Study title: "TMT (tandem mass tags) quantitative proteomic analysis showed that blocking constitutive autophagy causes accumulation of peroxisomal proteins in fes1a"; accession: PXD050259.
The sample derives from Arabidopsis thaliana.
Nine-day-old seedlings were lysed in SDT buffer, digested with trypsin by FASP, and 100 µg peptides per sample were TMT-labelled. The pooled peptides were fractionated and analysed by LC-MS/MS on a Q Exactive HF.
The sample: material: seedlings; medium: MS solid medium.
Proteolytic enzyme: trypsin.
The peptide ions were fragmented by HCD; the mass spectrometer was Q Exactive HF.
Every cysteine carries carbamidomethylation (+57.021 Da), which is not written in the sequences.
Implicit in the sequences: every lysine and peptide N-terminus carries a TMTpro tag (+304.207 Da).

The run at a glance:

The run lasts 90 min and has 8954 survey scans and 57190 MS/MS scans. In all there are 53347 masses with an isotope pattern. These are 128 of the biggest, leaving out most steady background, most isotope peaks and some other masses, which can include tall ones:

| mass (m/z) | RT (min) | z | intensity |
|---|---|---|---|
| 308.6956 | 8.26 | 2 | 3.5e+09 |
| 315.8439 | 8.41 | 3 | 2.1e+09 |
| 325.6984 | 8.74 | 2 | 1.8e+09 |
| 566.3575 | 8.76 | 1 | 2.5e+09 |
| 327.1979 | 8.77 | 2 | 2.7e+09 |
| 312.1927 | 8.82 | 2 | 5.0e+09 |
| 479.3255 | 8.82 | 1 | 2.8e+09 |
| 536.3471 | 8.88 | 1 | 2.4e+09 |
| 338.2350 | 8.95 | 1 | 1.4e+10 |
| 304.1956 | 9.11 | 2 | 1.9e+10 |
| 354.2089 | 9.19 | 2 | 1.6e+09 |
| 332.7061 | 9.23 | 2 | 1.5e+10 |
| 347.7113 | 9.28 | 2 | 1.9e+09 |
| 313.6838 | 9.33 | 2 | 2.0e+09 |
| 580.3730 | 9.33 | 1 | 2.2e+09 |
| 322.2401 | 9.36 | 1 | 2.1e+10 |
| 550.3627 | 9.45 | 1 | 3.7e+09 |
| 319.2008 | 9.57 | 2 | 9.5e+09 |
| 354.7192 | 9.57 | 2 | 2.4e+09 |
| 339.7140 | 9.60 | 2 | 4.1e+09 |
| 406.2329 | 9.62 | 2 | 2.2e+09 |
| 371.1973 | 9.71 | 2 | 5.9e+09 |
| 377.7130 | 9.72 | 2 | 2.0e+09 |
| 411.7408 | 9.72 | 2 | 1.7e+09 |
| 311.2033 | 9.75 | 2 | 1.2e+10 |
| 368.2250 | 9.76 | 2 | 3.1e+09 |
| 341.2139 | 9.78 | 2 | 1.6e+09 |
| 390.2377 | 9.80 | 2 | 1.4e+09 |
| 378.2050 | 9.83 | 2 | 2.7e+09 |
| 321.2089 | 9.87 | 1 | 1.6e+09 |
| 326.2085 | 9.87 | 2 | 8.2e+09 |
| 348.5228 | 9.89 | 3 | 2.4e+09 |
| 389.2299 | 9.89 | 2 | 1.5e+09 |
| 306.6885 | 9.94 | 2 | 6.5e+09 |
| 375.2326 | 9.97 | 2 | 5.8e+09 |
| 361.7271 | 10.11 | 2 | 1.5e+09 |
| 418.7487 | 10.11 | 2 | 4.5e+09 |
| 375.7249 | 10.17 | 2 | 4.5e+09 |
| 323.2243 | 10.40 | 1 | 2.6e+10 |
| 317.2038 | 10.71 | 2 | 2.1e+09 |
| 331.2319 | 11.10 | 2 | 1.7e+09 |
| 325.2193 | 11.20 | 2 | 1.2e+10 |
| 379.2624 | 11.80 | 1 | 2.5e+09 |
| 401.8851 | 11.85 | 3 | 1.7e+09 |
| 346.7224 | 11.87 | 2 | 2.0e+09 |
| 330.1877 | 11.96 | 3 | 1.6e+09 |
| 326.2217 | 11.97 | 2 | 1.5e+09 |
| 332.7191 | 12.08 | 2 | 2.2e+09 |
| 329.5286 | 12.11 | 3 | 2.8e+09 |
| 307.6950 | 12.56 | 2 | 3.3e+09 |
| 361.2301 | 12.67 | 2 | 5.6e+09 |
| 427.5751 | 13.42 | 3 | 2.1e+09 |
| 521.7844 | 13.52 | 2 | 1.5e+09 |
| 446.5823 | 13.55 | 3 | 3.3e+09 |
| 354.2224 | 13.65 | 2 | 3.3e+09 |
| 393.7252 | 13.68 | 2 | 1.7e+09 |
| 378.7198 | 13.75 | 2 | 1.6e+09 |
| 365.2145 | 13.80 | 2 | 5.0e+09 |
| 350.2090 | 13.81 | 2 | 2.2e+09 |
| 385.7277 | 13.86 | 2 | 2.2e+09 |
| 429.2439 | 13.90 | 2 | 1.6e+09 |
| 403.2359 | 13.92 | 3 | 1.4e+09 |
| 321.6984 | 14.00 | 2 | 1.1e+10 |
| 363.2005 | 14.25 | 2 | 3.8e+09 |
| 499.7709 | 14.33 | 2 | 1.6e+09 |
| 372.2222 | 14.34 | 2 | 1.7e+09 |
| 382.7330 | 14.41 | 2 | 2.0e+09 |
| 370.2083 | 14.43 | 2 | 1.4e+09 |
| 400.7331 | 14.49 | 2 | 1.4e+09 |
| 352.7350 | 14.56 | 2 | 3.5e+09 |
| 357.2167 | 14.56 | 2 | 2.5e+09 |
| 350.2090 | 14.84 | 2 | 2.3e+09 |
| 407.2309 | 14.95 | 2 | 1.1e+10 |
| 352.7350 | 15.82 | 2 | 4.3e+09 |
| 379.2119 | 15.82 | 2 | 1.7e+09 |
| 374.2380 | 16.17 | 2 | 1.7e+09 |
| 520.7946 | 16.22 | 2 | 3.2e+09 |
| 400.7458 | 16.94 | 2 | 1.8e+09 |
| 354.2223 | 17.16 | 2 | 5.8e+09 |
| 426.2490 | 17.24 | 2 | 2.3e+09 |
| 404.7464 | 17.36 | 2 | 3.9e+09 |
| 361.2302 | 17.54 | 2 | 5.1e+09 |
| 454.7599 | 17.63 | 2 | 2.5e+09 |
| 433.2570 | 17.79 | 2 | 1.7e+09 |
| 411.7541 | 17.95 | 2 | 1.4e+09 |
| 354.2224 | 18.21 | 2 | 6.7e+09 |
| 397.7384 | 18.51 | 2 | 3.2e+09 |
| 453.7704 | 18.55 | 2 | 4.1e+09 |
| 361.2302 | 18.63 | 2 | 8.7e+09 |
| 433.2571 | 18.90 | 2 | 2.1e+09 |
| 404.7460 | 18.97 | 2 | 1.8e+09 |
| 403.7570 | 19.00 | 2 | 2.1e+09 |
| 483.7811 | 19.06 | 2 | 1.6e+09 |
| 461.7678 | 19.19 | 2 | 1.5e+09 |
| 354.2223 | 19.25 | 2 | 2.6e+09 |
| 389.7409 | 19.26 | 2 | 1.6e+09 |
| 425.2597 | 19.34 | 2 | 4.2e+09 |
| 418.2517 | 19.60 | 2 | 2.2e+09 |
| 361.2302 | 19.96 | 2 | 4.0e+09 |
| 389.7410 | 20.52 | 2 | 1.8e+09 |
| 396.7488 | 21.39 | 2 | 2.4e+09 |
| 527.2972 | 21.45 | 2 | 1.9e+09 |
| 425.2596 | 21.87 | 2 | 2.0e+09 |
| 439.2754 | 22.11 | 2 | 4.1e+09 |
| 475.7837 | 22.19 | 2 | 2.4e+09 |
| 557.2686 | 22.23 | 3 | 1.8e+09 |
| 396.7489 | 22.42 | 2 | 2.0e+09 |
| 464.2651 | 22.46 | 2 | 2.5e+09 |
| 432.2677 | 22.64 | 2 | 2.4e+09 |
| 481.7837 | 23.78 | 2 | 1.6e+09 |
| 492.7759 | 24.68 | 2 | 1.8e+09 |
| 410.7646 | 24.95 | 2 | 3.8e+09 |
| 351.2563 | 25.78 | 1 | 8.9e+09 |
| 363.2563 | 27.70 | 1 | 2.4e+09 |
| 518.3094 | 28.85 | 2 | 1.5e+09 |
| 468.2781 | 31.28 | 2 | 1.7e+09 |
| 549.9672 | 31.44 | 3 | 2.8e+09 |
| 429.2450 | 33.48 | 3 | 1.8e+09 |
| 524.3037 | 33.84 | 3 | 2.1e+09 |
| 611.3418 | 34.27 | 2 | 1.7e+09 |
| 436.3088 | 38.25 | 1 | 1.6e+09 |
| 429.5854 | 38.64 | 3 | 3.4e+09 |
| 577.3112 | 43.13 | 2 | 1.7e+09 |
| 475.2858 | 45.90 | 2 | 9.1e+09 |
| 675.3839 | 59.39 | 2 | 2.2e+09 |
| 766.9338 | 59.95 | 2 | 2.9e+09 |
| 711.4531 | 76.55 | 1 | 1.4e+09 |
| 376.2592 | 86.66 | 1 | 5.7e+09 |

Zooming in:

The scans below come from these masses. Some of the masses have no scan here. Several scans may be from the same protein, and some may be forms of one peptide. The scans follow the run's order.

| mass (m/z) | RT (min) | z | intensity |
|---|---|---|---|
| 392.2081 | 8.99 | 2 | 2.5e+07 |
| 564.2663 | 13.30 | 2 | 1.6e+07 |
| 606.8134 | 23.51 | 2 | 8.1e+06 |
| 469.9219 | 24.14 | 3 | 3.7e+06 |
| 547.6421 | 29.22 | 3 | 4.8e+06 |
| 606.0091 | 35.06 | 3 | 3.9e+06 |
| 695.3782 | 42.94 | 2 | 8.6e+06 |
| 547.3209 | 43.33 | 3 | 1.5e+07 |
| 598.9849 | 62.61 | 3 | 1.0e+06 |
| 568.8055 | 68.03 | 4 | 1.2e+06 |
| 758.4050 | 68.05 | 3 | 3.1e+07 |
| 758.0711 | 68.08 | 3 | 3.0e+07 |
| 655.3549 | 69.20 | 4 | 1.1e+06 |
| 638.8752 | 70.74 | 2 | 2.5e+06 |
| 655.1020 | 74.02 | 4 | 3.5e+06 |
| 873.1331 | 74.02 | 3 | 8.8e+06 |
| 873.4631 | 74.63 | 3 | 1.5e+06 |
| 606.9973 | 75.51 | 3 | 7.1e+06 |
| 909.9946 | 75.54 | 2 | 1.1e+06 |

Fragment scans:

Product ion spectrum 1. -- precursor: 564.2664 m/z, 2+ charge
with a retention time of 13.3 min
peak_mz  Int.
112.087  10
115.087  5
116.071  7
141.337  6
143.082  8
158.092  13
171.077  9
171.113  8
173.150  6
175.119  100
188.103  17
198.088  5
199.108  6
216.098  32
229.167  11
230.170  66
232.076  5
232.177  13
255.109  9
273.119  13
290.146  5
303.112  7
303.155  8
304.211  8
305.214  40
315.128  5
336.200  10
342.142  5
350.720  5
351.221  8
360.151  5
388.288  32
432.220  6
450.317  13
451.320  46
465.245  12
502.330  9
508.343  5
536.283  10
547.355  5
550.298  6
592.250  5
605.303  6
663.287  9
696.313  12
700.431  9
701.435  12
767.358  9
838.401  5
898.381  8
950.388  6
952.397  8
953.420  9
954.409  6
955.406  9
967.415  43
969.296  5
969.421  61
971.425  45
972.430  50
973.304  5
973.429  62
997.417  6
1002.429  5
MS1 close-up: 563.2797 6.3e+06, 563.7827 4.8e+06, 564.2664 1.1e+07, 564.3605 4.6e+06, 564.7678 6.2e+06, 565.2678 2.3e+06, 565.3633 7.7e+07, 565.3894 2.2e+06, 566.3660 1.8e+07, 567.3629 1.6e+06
What each peak is:
y1	175.119
y2	290.146
y4	432.220
y5	592.250
y6	663.287
b1	465.245
b2	536.283
b3	696.313
b4	767.358
b6	953.420
y1-NH3	158.092
y2-NH3	273.119
ACA internal	303.112
imm(R-NH3)	112.087
cleaved tag	305.214
Matches:
1) CACAADR | 0.99
From: Succinate dehydrogenase [ubiquinone] flavoprotein subunit 1, mitochondrial (SDH1-1, O82663) (or a close relative)

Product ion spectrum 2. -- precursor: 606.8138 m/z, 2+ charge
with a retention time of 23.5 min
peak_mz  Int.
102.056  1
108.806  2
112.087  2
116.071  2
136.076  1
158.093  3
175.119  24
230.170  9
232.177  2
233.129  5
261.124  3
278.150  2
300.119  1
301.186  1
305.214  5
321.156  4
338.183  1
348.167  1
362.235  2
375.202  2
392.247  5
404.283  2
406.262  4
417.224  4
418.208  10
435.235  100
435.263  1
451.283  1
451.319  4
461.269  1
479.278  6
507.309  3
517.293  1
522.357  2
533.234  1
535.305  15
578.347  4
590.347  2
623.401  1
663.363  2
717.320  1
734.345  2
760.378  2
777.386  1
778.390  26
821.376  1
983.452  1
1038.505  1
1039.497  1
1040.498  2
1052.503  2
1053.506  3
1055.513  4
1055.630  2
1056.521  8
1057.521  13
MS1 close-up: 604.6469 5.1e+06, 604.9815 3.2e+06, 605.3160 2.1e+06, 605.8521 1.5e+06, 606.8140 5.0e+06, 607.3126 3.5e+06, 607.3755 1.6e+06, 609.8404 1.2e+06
What each peak is:
y1	175.119
y2	338.183
y3	435.235
y6	734.345
y7	821.376
b1	392.247
b2	479.278
b4	663.363
b5	778.390
b7	1038.505
y1-NH3	158.093
y2-NH3	321.156
y3-H2O	417.224
y3-NH3	418.208
y4-NH3	533.234
y6-NH3	717.320
b2-H2O	461.269
b5-H2O	760.378
a2	451.283
PY-CO internal	233.129
PY internal	261.124
PSD internal	300.119
imm(R-NH3)	112.087
imm(Y)	136.076
cleaved tag	305.214
Matches:
1) SSPSDPYR | 0.99
From: Probable pectinesterase/pectinesterase inhibitor 25 (PME25, Q94CB1)

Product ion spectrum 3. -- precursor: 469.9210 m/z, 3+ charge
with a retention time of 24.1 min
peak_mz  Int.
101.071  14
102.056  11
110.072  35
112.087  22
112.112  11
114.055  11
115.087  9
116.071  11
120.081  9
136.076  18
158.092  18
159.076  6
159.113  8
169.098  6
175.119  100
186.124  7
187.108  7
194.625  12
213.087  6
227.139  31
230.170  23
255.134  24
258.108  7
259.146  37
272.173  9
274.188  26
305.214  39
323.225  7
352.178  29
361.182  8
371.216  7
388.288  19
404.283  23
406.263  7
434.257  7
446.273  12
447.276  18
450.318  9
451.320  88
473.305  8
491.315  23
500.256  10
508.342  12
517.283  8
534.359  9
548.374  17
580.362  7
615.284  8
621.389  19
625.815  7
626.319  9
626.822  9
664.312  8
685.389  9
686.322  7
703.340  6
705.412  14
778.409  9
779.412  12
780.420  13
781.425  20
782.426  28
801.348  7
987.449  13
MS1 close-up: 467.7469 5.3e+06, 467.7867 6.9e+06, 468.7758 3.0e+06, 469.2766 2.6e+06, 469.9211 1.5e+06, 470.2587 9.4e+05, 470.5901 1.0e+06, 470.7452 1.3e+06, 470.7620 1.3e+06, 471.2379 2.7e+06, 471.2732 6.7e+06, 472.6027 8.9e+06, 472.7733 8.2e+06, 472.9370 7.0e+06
What each peak is:
y1	175.119
y3++	194.625
y4	517.283
y4++	259.146
y6++	352.178
b1	404.283
b2	491.315
b4	705.412
y1-NH3	158.092
y3-NH3	371.216
y4-NH3	500.256
y5-NH3	615.284
y6-NH3	686.322
y7-NH3	801.348
y9-NH3	987.449
b2-H2O	473.305
imm(E)	102.056
imm(R-NH3)	112.087
cleaved tag	305.214
Matches:
1) VSVDADEGRR | 0.99
From: Importin subunit alpha-6 (IMPA6, Q9FWY7)

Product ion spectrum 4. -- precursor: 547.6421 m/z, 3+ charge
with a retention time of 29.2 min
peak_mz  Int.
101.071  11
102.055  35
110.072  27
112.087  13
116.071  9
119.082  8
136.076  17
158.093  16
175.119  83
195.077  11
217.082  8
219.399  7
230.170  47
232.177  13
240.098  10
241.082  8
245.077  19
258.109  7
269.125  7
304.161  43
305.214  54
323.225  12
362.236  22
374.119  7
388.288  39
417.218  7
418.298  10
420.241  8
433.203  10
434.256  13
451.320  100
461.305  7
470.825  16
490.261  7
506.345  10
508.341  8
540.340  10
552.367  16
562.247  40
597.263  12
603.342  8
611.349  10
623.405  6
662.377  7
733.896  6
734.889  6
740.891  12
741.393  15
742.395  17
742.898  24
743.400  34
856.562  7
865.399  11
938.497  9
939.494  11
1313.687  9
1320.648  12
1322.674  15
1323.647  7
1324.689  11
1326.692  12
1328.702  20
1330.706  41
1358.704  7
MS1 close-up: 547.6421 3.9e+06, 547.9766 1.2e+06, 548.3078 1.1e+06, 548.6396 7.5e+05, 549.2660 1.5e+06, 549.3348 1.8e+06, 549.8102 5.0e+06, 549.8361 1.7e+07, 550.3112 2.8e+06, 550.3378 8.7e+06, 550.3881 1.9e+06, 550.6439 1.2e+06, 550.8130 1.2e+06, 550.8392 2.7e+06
What each peak is:
y1	175.119
y2	304.161
y3	433.203
y4	562.247
b1	418.298
b4++	540.340
b7++	733.896
y1-NH3	158.093
imm(E)	102.055
imm(R-NH3)	112.087
cleaved tag	305.214
Matches:
1) LNKDEEER | 0.98
From: Probable disease resistance protein At5g45510 (At5g45510, Q8VZC7)

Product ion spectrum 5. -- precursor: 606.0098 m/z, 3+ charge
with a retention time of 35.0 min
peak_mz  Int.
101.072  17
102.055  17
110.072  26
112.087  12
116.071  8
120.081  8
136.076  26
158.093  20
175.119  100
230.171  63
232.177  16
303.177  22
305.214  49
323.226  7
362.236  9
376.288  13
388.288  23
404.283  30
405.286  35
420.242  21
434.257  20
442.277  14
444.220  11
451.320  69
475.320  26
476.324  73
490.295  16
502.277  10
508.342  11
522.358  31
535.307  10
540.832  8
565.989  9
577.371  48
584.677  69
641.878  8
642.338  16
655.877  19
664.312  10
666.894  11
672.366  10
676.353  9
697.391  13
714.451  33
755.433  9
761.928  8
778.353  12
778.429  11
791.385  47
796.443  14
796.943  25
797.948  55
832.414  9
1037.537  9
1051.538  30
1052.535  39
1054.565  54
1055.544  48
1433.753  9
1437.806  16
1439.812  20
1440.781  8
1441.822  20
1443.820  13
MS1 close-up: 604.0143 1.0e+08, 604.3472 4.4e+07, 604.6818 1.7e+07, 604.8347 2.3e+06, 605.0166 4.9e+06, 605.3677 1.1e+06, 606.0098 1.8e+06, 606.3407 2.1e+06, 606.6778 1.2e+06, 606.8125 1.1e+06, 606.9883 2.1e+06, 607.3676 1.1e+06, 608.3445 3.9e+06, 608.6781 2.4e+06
What each peak is:
y1	175.119
b1	420.242
b4++	540.832
b6++	655.877
y1-NH3	158.093
y4-CH4SO	442.277
y6-CH4SO	672.366
b7-NH3	1440.781
parent-CH4SO+++	584.677
imm(E)	102.055
imm(R-NH3)	112.087
cleaved tag	305.214
Matches:
1) DKVETEM(+15.99)IAR | 0.90
From: Chorismate synthase, chloroplastic (EMB1144, P57720)

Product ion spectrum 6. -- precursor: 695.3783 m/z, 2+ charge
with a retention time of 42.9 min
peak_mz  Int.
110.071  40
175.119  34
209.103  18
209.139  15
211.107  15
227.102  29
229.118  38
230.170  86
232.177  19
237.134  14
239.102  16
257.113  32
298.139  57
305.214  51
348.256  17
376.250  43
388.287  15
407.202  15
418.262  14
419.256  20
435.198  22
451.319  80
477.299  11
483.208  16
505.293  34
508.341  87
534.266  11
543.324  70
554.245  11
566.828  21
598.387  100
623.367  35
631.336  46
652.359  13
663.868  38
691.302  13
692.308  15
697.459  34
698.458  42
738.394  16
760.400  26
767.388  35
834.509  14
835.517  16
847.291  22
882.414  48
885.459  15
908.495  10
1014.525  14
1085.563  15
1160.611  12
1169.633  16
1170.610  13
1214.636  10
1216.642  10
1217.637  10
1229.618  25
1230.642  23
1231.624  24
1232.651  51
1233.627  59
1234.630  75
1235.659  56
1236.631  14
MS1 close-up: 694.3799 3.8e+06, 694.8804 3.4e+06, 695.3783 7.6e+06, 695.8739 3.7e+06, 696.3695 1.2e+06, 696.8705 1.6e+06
What each peak is:
y1	451.319
y2	508.341
y3	623.367
y4	738.394
y5	885.459
b1	376.250
b2	505.293
b3	652.359
b4	767.388
b5	882.414
a1	348.256
a2	477.299
cleaved tag	305.214
Matches:
1) AEFDDGK | 0.99
From: Protein STRUBBELIG-RECEPTOR FAMILY 6 (SRF6, Q9C8M9)

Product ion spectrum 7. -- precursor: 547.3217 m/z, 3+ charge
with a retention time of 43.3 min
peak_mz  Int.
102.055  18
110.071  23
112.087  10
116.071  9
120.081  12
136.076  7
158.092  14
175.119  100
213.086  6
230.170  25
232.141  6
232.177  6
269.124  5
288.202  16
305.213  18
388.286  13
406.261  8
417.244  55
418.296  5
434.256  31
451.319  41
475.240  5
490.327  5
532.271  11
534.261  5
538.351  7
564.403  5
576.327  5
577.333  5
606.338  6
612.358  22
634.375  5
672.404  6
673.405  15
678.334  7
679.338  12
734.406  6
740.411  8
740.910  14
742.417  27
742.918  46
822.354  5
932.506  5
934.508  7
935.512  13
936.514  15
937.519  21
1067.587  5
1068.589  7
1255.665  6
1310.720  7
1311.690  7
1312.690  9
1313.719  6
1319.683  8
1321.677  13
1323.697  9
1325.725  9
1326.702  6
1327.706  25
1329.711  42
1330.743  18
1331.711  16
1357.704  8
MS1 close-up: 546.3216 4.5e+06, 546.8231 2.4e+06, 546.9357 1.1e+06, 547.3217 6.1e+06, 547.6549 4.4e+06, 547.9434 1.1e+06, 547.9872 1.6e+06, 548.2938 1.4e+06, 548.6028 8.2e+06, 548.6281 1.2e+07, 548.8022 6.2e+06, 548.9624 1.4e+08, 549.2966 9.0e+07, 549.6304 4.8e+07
What each peak is:
y1	175.119
y3	417.244
y4	532.271
b1	434.256
b3++	490.327
b5++	612.358
y1-NH3	158.092
a1	406.261
imm(E)	102.055
imm(R-NH3)	112.087
cleaved tag	305.213
Matches:
1) EIKEDIER | 0.80
2) something unlisted | 0.20
From: Probable disease resistance protein At5g45510 (At5g45510, Q8VZC7), if the peptide is right

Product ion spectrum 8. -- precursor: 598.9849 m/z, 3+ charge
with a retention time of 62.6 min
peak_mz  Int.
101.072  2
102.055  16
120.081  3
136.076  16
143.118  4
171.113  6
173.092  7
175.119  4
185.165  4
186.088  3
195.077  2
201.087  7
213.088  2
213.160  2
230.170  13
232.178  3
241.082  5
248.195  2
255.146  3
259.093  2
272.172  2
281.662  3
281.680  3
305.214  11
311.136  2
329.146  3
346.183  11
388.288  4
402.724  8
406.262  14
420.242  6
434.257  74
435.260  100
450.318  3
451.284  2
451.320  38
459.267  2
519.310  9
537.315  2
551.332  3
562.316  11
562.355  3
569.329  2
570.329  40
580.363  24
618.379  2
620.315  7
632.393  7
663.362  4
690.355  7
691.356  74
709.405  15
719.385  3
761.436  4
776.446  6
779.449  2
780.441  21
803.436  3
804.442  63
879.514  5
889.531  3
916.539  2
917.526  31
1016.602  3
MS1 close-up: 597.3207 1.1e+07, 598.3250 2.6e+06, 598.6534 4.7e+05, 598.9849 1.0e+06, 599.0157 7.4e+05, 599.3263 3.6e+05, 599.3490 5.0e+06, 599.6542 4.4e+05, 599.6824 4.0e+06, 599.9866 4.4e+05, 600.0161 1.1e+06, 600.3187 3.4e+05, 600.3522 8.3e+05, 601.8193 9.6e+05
What each peak is:
y1	175.119
y2	272.172
y5	620.315
y6	719.385
b1	420.242
b2	519.310
b3	632.393
b4	761.436
y2-NH3	255.146
imm(Q)	101.072
imm(E)	102.055
imm(F)	120.081
cleaved tag	305.214
Matches:
1) DVLEEGQVSNFPR picked at isotope +1 | 0.85
2) something unlisted | 0.15
From: AP-1 complex subunit gamma-1 (GAMMA-ADR, Q84K16)

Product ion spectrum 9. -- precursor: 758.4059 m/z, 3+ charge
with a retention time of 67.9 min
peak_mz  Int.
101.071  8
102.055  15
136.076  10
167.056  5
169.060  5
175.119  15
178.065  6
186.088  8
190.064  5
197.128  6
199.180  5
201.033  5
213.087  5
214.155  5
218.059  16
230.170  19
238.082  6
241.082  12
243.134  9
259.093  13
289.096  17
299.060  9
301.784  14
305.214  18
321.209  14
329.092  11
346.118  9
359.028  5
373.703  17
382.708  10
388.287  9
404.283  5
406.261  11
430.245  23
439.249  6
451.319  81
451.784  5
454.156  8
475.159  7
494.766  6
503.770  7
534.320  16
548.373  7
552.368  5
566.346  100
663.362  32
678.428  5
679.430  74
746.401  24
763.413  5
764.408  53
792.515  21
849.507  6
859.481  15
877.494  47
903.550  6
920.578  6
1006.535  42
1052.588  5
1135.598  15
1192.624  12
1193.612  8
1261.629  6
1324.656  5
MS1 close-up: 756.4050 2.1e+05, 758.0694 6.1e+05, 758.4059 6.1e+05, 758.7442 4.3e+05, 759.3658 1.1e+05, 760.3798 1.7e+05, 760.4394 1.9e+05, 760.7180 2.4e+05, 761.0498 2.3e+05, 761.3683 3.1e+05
What each peak is:
y1	451.319
y2	566.346
y3	679.430
y4	792.515
y5	920.578
b1	406.261
b2	534.320
b3	663.362
b4	764.408
b5	877.494
b6	1006.535
y5-NH3	903.550
y5-H2O++	451.784
b4-H2O	746.401
b5-H2O	859.481
GC-CO internal	190.064
GC internal	218.059
EE-H2O internal	241.082
LE internal	243.134
EE internal	259.093
CQ internal	289.096
GCQ internal	346.118
EGCQ internal	475.159
imm(Q)	101.071
imm(E)	102.055
cleaved tag	305.214
Matches:
1) TQETLEEGCQLIDK picked at isotope +1 | 0.99
From: Succinate dehydrogenase [ubiquinone] flavoprotein subunit 1, mitochondrial (SDH1-1, O82663)

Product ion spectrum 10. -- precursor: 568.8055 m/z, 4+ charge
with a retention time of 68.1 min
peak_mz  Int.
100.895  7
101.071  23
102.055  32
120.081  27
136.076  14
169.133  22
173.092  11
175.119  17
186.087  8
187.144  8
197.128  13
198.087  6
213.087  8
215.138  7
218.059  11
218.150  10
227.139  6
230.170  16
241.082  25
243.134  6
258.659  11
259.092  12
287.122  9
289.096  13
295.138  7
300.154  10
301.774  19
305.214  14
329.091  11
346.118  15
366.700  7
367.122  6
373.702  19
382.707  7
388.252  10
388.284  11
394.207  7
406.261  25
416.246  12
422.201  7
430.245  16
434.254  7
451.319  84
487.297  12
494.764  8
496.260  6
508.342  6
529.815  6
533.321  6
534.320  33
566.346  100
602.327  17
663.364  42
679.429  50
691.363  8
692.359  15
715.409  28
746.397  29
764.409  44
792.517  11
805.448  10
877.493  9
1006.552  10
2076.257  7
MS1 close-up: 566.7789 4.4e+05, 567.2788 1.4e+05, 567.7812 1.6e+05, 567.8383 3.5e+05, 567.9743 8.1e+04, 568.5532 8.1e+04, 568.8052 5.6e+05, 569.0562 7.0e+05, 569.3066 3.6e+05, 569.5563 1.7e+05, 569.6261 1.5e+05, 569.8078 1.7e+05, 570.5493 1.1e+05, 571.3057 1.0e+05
What each peak is:
y1	451.319
y2	566.346
y3	679.429
y4	792.517
b1	406.261
b2	534.320
b3	663.364
b4	764.409
b5	877.493
b4-H2O	746.397
TL-CO internal	187.144
TL-H2O internal	197.128
TL internal	215.138
GC internal	218.059
EE-H2O internal	241.082
LE internal	243.134
EE internal	259.092
CQ internal	289.096
GCQ internal	346.118
imm(Q)	101.071
imm(E)	102.055
cleaved tag	305.214
Matches:
1) TQETLEEGCQLIDK | 0.99
From: Succinate dehydrogenase [ubiquinone] flavoprotein subunit 1, mitochondrial (SDH1-1, O82663)

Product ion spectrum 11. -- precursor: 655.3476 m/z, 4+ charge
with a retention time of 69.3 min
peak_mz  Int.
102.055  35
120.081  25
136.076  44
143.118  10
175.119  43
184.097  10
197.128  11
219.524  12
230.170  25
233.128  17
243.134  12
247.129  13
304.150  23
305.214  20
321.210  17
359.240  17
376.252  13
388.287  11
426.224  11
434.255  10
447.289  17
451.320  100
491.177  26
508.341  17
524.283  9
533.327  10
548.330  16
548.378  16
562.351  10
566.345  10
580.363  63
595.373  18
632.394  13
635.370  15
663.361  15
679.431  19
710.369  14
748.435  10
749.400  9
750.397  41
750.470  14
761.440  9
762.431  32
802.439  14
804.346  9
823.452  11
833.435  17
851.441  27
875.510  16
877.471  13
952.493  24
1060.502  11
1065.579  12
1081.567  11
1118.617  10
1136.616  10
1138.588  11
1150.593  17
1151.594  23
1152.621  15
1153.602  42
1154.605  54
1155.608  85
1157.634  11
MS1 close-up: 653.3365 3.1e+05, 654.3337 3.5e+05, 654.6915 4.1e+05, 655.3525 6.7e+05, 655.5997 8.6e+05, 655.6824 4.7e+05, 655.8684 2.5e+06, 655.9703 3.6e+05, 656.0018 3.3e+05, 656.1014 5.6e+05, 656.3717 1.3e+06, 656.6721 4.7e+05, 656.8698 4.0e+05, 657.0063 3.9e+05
What each peak is:
y1	451.320
y2	580.363
y3	679.431
y4	750.470
b1	376.252
b2	447.289
b4	635.370
b5	750.397
b6	851.441
b8	1065.579
b9	1136.616
y2-H2O	562.351
b6-H2O	833.435
a6	823.452
PYN(+0.98)D internal	491.177
imm(E)	102.055
imm(Y)	136.076
cleaved tag	305.214
Matches:
1) AATSDTLTAPYN(+0.98)DLEAVEK | 0.85
2) AATSDTLTAPYNDLEAVEK picked at isotope +1 | 0.05
The 1 Da shift has two readings: isotope or deamidation.
From: Glutamate-1-semialdehyde 2,1-aminomutase 1, chloroplastic (GSA1, P42799)

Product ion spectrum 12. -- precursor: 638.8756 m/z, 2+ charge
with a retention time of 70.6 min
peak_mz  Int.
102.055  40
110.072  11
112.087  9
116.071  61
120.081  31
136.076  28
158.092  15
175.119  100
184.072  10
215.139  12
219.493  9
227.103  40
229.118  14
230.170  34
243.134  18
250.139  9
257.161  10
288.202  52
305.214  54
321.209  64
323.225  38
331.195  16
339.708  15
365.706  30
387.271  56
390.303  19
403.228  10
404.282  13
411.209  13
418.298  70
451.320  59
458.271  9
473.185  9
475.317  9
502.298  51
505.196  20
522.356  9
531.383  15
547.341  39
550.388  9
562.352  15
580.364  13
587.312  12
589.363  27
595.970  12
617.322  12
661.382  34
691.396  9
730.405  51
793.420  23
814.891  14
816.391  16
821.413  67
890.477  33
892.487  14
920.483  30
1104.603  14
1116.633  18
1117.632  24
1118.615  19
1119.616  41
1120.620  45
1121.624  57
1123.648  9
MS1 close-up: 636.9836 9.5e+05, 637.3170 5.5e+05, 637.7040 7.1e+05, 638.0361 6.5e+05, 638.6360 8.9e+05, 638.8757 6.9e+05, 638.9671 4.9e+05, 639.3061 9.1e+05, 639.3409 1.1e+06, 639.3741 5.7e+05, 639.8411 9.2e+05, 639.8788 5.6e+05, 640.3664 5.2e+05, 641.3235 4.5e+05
What each peak is:
y1	175.119
y3	387.271
y4	502.298
y5	617.322
b1	418.298
b2	531.383
b5	890.477
y1-NH3	158.092
y2-NH3	257.161
a1	390.303
LEDD internal	473.185
imm(E)	102.055
imm(R-NH3)	112.087
cleaved tag	305.214
Matches:
1) LLEDDLVR | 0.99
From: T-complex protein 11 (At1g22930, O23129)

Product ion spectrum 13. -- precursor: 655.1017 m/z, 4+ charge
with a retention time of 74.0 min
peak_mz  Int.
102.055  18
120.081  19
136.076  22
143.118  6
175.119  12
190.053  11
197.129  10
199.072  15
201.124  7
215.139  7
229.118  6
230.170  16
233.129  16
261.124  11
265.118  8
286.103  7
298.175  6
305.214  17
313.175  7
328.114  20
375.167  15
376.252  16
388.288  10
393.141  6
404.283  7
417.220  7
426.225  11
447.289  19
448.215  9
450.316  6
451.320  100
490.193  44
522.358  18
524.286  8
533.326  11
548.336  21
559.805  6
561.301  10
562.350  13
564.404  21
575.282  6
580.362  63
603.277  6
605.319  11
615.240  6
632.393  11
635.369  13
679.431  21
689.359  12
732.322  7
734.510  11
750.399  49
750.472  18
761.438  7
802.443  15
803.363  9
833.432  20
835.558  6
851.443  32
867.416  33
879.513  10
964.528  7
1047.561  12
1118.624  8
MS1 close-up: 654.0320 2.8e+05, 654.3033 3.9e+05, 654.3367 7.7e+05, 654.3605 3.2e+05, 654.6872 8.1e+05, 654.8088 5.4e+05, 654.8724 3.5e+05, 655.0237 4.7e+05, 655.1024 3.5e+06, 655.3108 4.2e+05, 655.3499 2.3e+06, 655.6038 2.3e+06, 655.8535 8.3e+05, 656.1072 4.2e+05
Relative to scan 11, this peptide measures about 0.98 Da lighter. Shared peaks include that scan's b2, b4, b5, b6, y1, y2, y3 and y4.
What each peak is:
y1	451.320
y2	580.362
y3	679.431
y4	750.472
y5	879.513
b1	376.252
b2	447.289
b3	548.336
b4	635.369
b5	750.399
b6	851.443
b7	964.528
y2-H2O	562.350
b6-H2O	833.432
b8-H2O	1047.561
TL-H2O internal	197.129
DL-CO internal	201.124
TL internal	215.139
DL internal	229.118
PY-CO internal	233.129
PY internal	261.124
PYN internal	375.167
YND internal	393.141
PYND internal	490.193
PYNDL internal	603.277
PYNDLE internal	732.322
imm(E)	102.055
imm(Y)	136.076
cleaved tag	305.214
Matches:
1) AATSDTLTAPYNDLEAVEK | 0.99
From: Glutamate-1-semialdehyde 2,1-aminomutase 1, chloroplastic (GSA1, P42799)

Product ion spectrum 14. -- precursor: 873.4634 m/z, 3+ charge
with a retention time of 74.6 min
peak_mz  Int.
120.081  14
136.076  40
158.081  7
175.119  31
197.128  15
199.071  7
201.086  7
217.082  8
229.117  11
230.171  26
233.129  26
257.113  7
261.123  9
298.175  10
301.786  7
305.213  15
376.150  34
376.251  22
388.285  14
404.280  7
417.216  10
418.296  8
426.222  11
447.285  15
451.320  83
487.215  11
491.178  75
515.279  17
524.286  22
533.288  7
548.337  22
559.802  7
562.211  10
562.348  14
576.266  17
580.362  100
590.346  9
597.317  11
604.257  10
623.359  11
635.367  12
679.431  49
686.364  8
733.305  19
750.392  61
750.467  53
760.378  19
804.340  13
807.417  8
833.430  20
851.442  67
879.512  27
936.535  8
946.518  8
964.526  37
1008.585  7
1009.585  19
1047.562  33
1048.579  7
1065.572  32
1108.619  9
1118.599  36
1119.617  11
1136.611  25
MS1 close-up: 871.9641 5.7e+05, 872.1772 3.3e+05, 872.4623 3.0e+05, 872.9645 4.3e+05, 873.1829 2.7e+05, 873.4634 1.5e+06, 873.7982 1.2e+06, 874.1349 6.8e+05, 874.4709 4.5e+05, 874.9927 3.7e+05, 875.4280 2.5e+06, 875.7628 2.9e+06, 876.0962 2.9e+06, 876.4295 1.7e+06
The same neutral mass as scan 11, at another charge, but 5 min later. Shared peaks include that scan's b5, b6, b8, b9, y1, y2, y3 and y4.
What each peak is:
y1	451.320
y2	580.362
y3	679.431
y4	750.467
y5	879.512
b1	376.251
b2	447.285
b3	548.337
b4	635.367
b5	750.392
b6	851.442
b7	964.526
b8	1065.572
b9	1136.611
y2-H2O	562.348
b6-H2O	833.430
b7-H2O	946.518
b8-H2O	1047.562
b9-H2O	1118.599
a7	936.535
a9	1108.619
DT-H2O internal	199.071
EA internal	201.086
DT internal	217.082
DL internal	229.117
PY-CO internal	233.129
PY internal	261.123
PYN(+0.98) internal	376.150
PYN(+0.98)D internal	491.178
PYN(+0.98)DL internal	604.257
PYN(+0.98)DLE internal	733.305
imm(Y)	136.076
cleaved tag	305.213
Matches:
1) AATSDTLTAPYN(+0.98)DLEAVEK | 0.60
2) AATSDTLTAPYNDLEAVEK picked at isotope +1 | 0.30
The 1 Da shift has two readings: isotope or deamidation.
From: Glutamate-1-semialdehyde 2,1-aminomutase 1, chloroplastic (GSA1, P42799)

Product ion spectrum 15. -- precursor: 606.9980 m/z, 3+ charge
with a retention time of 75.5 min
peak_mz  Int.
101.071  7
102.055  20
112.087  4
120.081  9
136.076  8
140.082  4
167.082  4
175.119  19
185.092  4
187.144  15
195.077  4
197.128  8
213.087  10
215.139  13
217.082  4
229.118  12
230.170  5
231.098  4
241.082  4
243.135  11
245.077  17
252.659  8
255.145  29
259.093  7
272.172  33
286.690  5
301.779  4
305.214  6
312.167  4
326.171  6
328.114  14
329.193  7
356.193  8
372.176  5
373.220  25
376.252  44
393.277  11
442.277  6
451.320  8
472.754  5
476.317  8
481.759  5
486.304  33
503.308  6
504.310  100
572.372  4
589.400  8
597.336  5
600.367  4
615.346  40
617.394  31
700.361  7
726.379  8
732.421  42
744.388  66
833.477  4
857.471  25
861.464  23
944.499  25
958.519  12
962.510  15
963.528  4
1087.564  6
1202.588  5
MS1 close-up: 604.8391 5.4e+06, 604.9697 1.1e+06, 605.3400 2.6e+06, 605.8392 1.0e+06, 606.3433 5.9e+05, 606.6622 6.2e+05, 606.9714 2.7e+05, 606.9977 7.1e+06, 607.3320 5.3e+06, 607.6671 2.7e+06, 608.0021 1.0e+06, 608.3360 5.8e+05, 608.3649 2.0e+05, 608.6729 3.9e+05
What each peak is:
y1	175.119
y2	272.172
y3	373.220
y4	486.304
y5	615.346
y6	744.388
y7	857.471
y8	958.519
y9	1087.564
y10	1202.588
b1	376.252
b2	504.310
b3	617.394
b4	732.421
b5	861.464
b6	962.510
y2-NH3	255.145
y3-NH3	356.193
y5-H2O	597.336
y6-H2O	726.379
b3-NH3	600.367
b6-H2O	944.499
a2	476.317
a3	589.400
TL-CO internal	187.144
TL-H2O internal	197.128
ET-H2O internal	213.087
TL internal	215.139
DE-CO internal	217.082
ID internal	229.118
ET internal	231.098
EE-H2O internal	241.082
LE internal	243.135
DE internal	245.077
EE internal	259.093
LEE internal	372.176
imm(Q)	101.071
imm(E)	102.055
imm(R-NH3)	112.087
cleaved tag	305.214
Matches:
1) AQIDETLEEITPR | 0.99
From: Protein ACCUMULATION AND REPLICATION OF CHLOROPLASTS 6, chloroplastic (ARC6, Q9FIG9)

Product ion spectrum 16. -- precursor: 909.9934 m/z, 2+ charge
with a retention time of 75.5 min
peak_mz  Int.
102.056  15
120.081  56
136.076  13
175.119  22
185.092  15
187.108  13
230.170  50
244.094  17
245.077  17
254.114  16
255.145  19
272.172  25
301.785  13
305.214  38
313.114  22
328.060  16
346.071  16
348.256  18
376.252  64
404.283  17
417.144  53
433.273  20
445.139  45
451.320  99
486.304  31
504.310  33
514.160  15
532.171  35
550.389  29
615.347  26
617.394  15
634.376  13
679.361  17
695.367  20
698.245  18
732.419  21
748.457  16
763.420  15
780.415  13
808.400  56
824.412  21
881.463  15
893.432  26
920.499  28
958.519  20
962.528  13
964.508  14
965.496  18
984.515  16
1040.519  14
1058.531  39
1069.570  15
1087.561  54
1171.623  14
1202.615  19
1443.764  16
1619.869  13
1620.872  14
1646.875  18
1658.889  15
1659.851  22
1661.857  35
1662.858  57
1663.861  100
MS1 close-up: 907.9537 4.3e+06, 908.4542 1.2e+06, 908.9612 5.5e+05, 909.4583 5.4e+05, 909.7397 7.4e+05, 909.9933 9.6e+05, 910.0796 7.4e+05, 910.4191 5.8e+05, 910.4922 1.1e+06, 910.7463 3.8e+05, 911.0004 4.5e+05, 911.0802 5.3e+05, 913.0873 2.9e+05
The same neutral mass as scan 15, at another charge and at about the same time. The peaks in common include that scan's b3, b4, y1, y2, y4, y5, y8 and y9.
What each peak is:
y1	175.119
y2	272.172
y4	486.304
y5	615.347
y8	958.519
y9	1087.561
b1	376.252
b2	504.310
b3	617.394
b4	732.419
y2-NH3	255.145
a1	348.256
imm(E)	102.056
cleaved tag	305.214
Matches:
1) AQIDETLEEITPR | 0.99
From: Protein ACCUMULATION AND REPLICATION OF CHLOROPLASTS 6, chloroplastic (ARC6, Q9FIG9)

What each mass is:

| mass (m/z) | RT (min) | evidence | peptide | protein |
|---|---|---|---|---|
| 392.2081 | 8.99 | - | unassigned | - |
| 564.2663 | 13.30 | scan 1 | CACAADR | SDH1-1 (or a close relative) |
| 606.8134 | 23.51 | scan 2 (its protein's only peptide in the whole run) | SSPSDPYR | PME25 (rests on one peptide) |
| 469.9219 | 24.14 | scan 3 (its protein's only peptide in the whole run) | VSVDADEGRR | IMPA6 (rests on one peptide) |
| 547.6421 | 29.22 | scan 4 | LNKDEEER | At5g45510 |
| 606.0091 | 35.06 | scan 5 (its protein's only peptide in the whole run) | DKVETEM(+15.99)IAR | EMB1144 (rests on one peptide) |
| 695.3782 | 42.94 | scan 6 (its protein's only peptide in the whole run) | AEFDDGK | SRF6 (rests on one peptide) |
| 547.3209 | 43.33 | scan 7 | EIKEDIER (uncertain) | At5g45510, if the peptide is right |
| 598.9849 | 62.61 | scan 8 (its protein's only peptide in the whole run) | DVLEEGQVSNFPR picked at isotope +1 | GAMMA-ADR (rests on one peptide) |
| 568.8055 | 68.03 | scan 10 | TQETLEEGCQLIDK | SDH1-1 |
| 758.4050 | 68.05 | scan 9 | TQETLEEGCQLIDK picked at isotope +1 | SDH1-1 |
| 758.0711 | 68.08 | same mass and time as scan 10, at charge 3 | TQETLEEGCQLIDK | SDH1-1 |
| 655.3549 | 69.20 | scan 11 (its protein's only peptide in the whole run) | AATSDTLTAPYN(+0.98)DLEAVEK | GSA1 (rests on one peptide) |
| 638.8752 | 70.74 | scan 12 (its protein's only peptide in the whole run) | LLEDDLVR | T-complex protein 11 (O23129) (rests on one peptide) |
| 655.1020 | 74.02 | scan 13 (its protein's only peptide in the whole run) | AATSDTLTAPYNDLEAVEK | GSA1 (rests on one peptide) |
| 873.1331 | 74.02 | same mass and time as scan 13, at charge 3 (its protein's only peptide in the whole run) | AATSDTLTAPYNDLEAVEK | GSA1 (rests on one peptide) |
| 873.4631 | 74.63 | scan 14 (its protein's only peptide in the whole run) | AATSDTLTAPYN(+0.98)DLEAVEK (uncertain) | GSA1 (rests on one peptide) |
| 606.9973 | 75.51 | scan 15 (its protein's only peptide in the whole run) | AQIDETLEEITPR | ARC6 (rests on one peptide) |
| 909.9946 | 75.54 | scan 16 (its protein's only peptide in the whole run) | AQIDETLEEITPR | ARC6 (rests on one peptide) |

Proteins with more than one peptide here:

- Scans 1, 9 and 10: 2 peptides of Succinate dehydrogenase [ubiquinone] flavoprotein subunit 1, mitochondrial (SDH1-1, O82663). These scans cover residues 177-183 and 518-531 of its 634 residues. 1 of the peptides could also come from a close relative.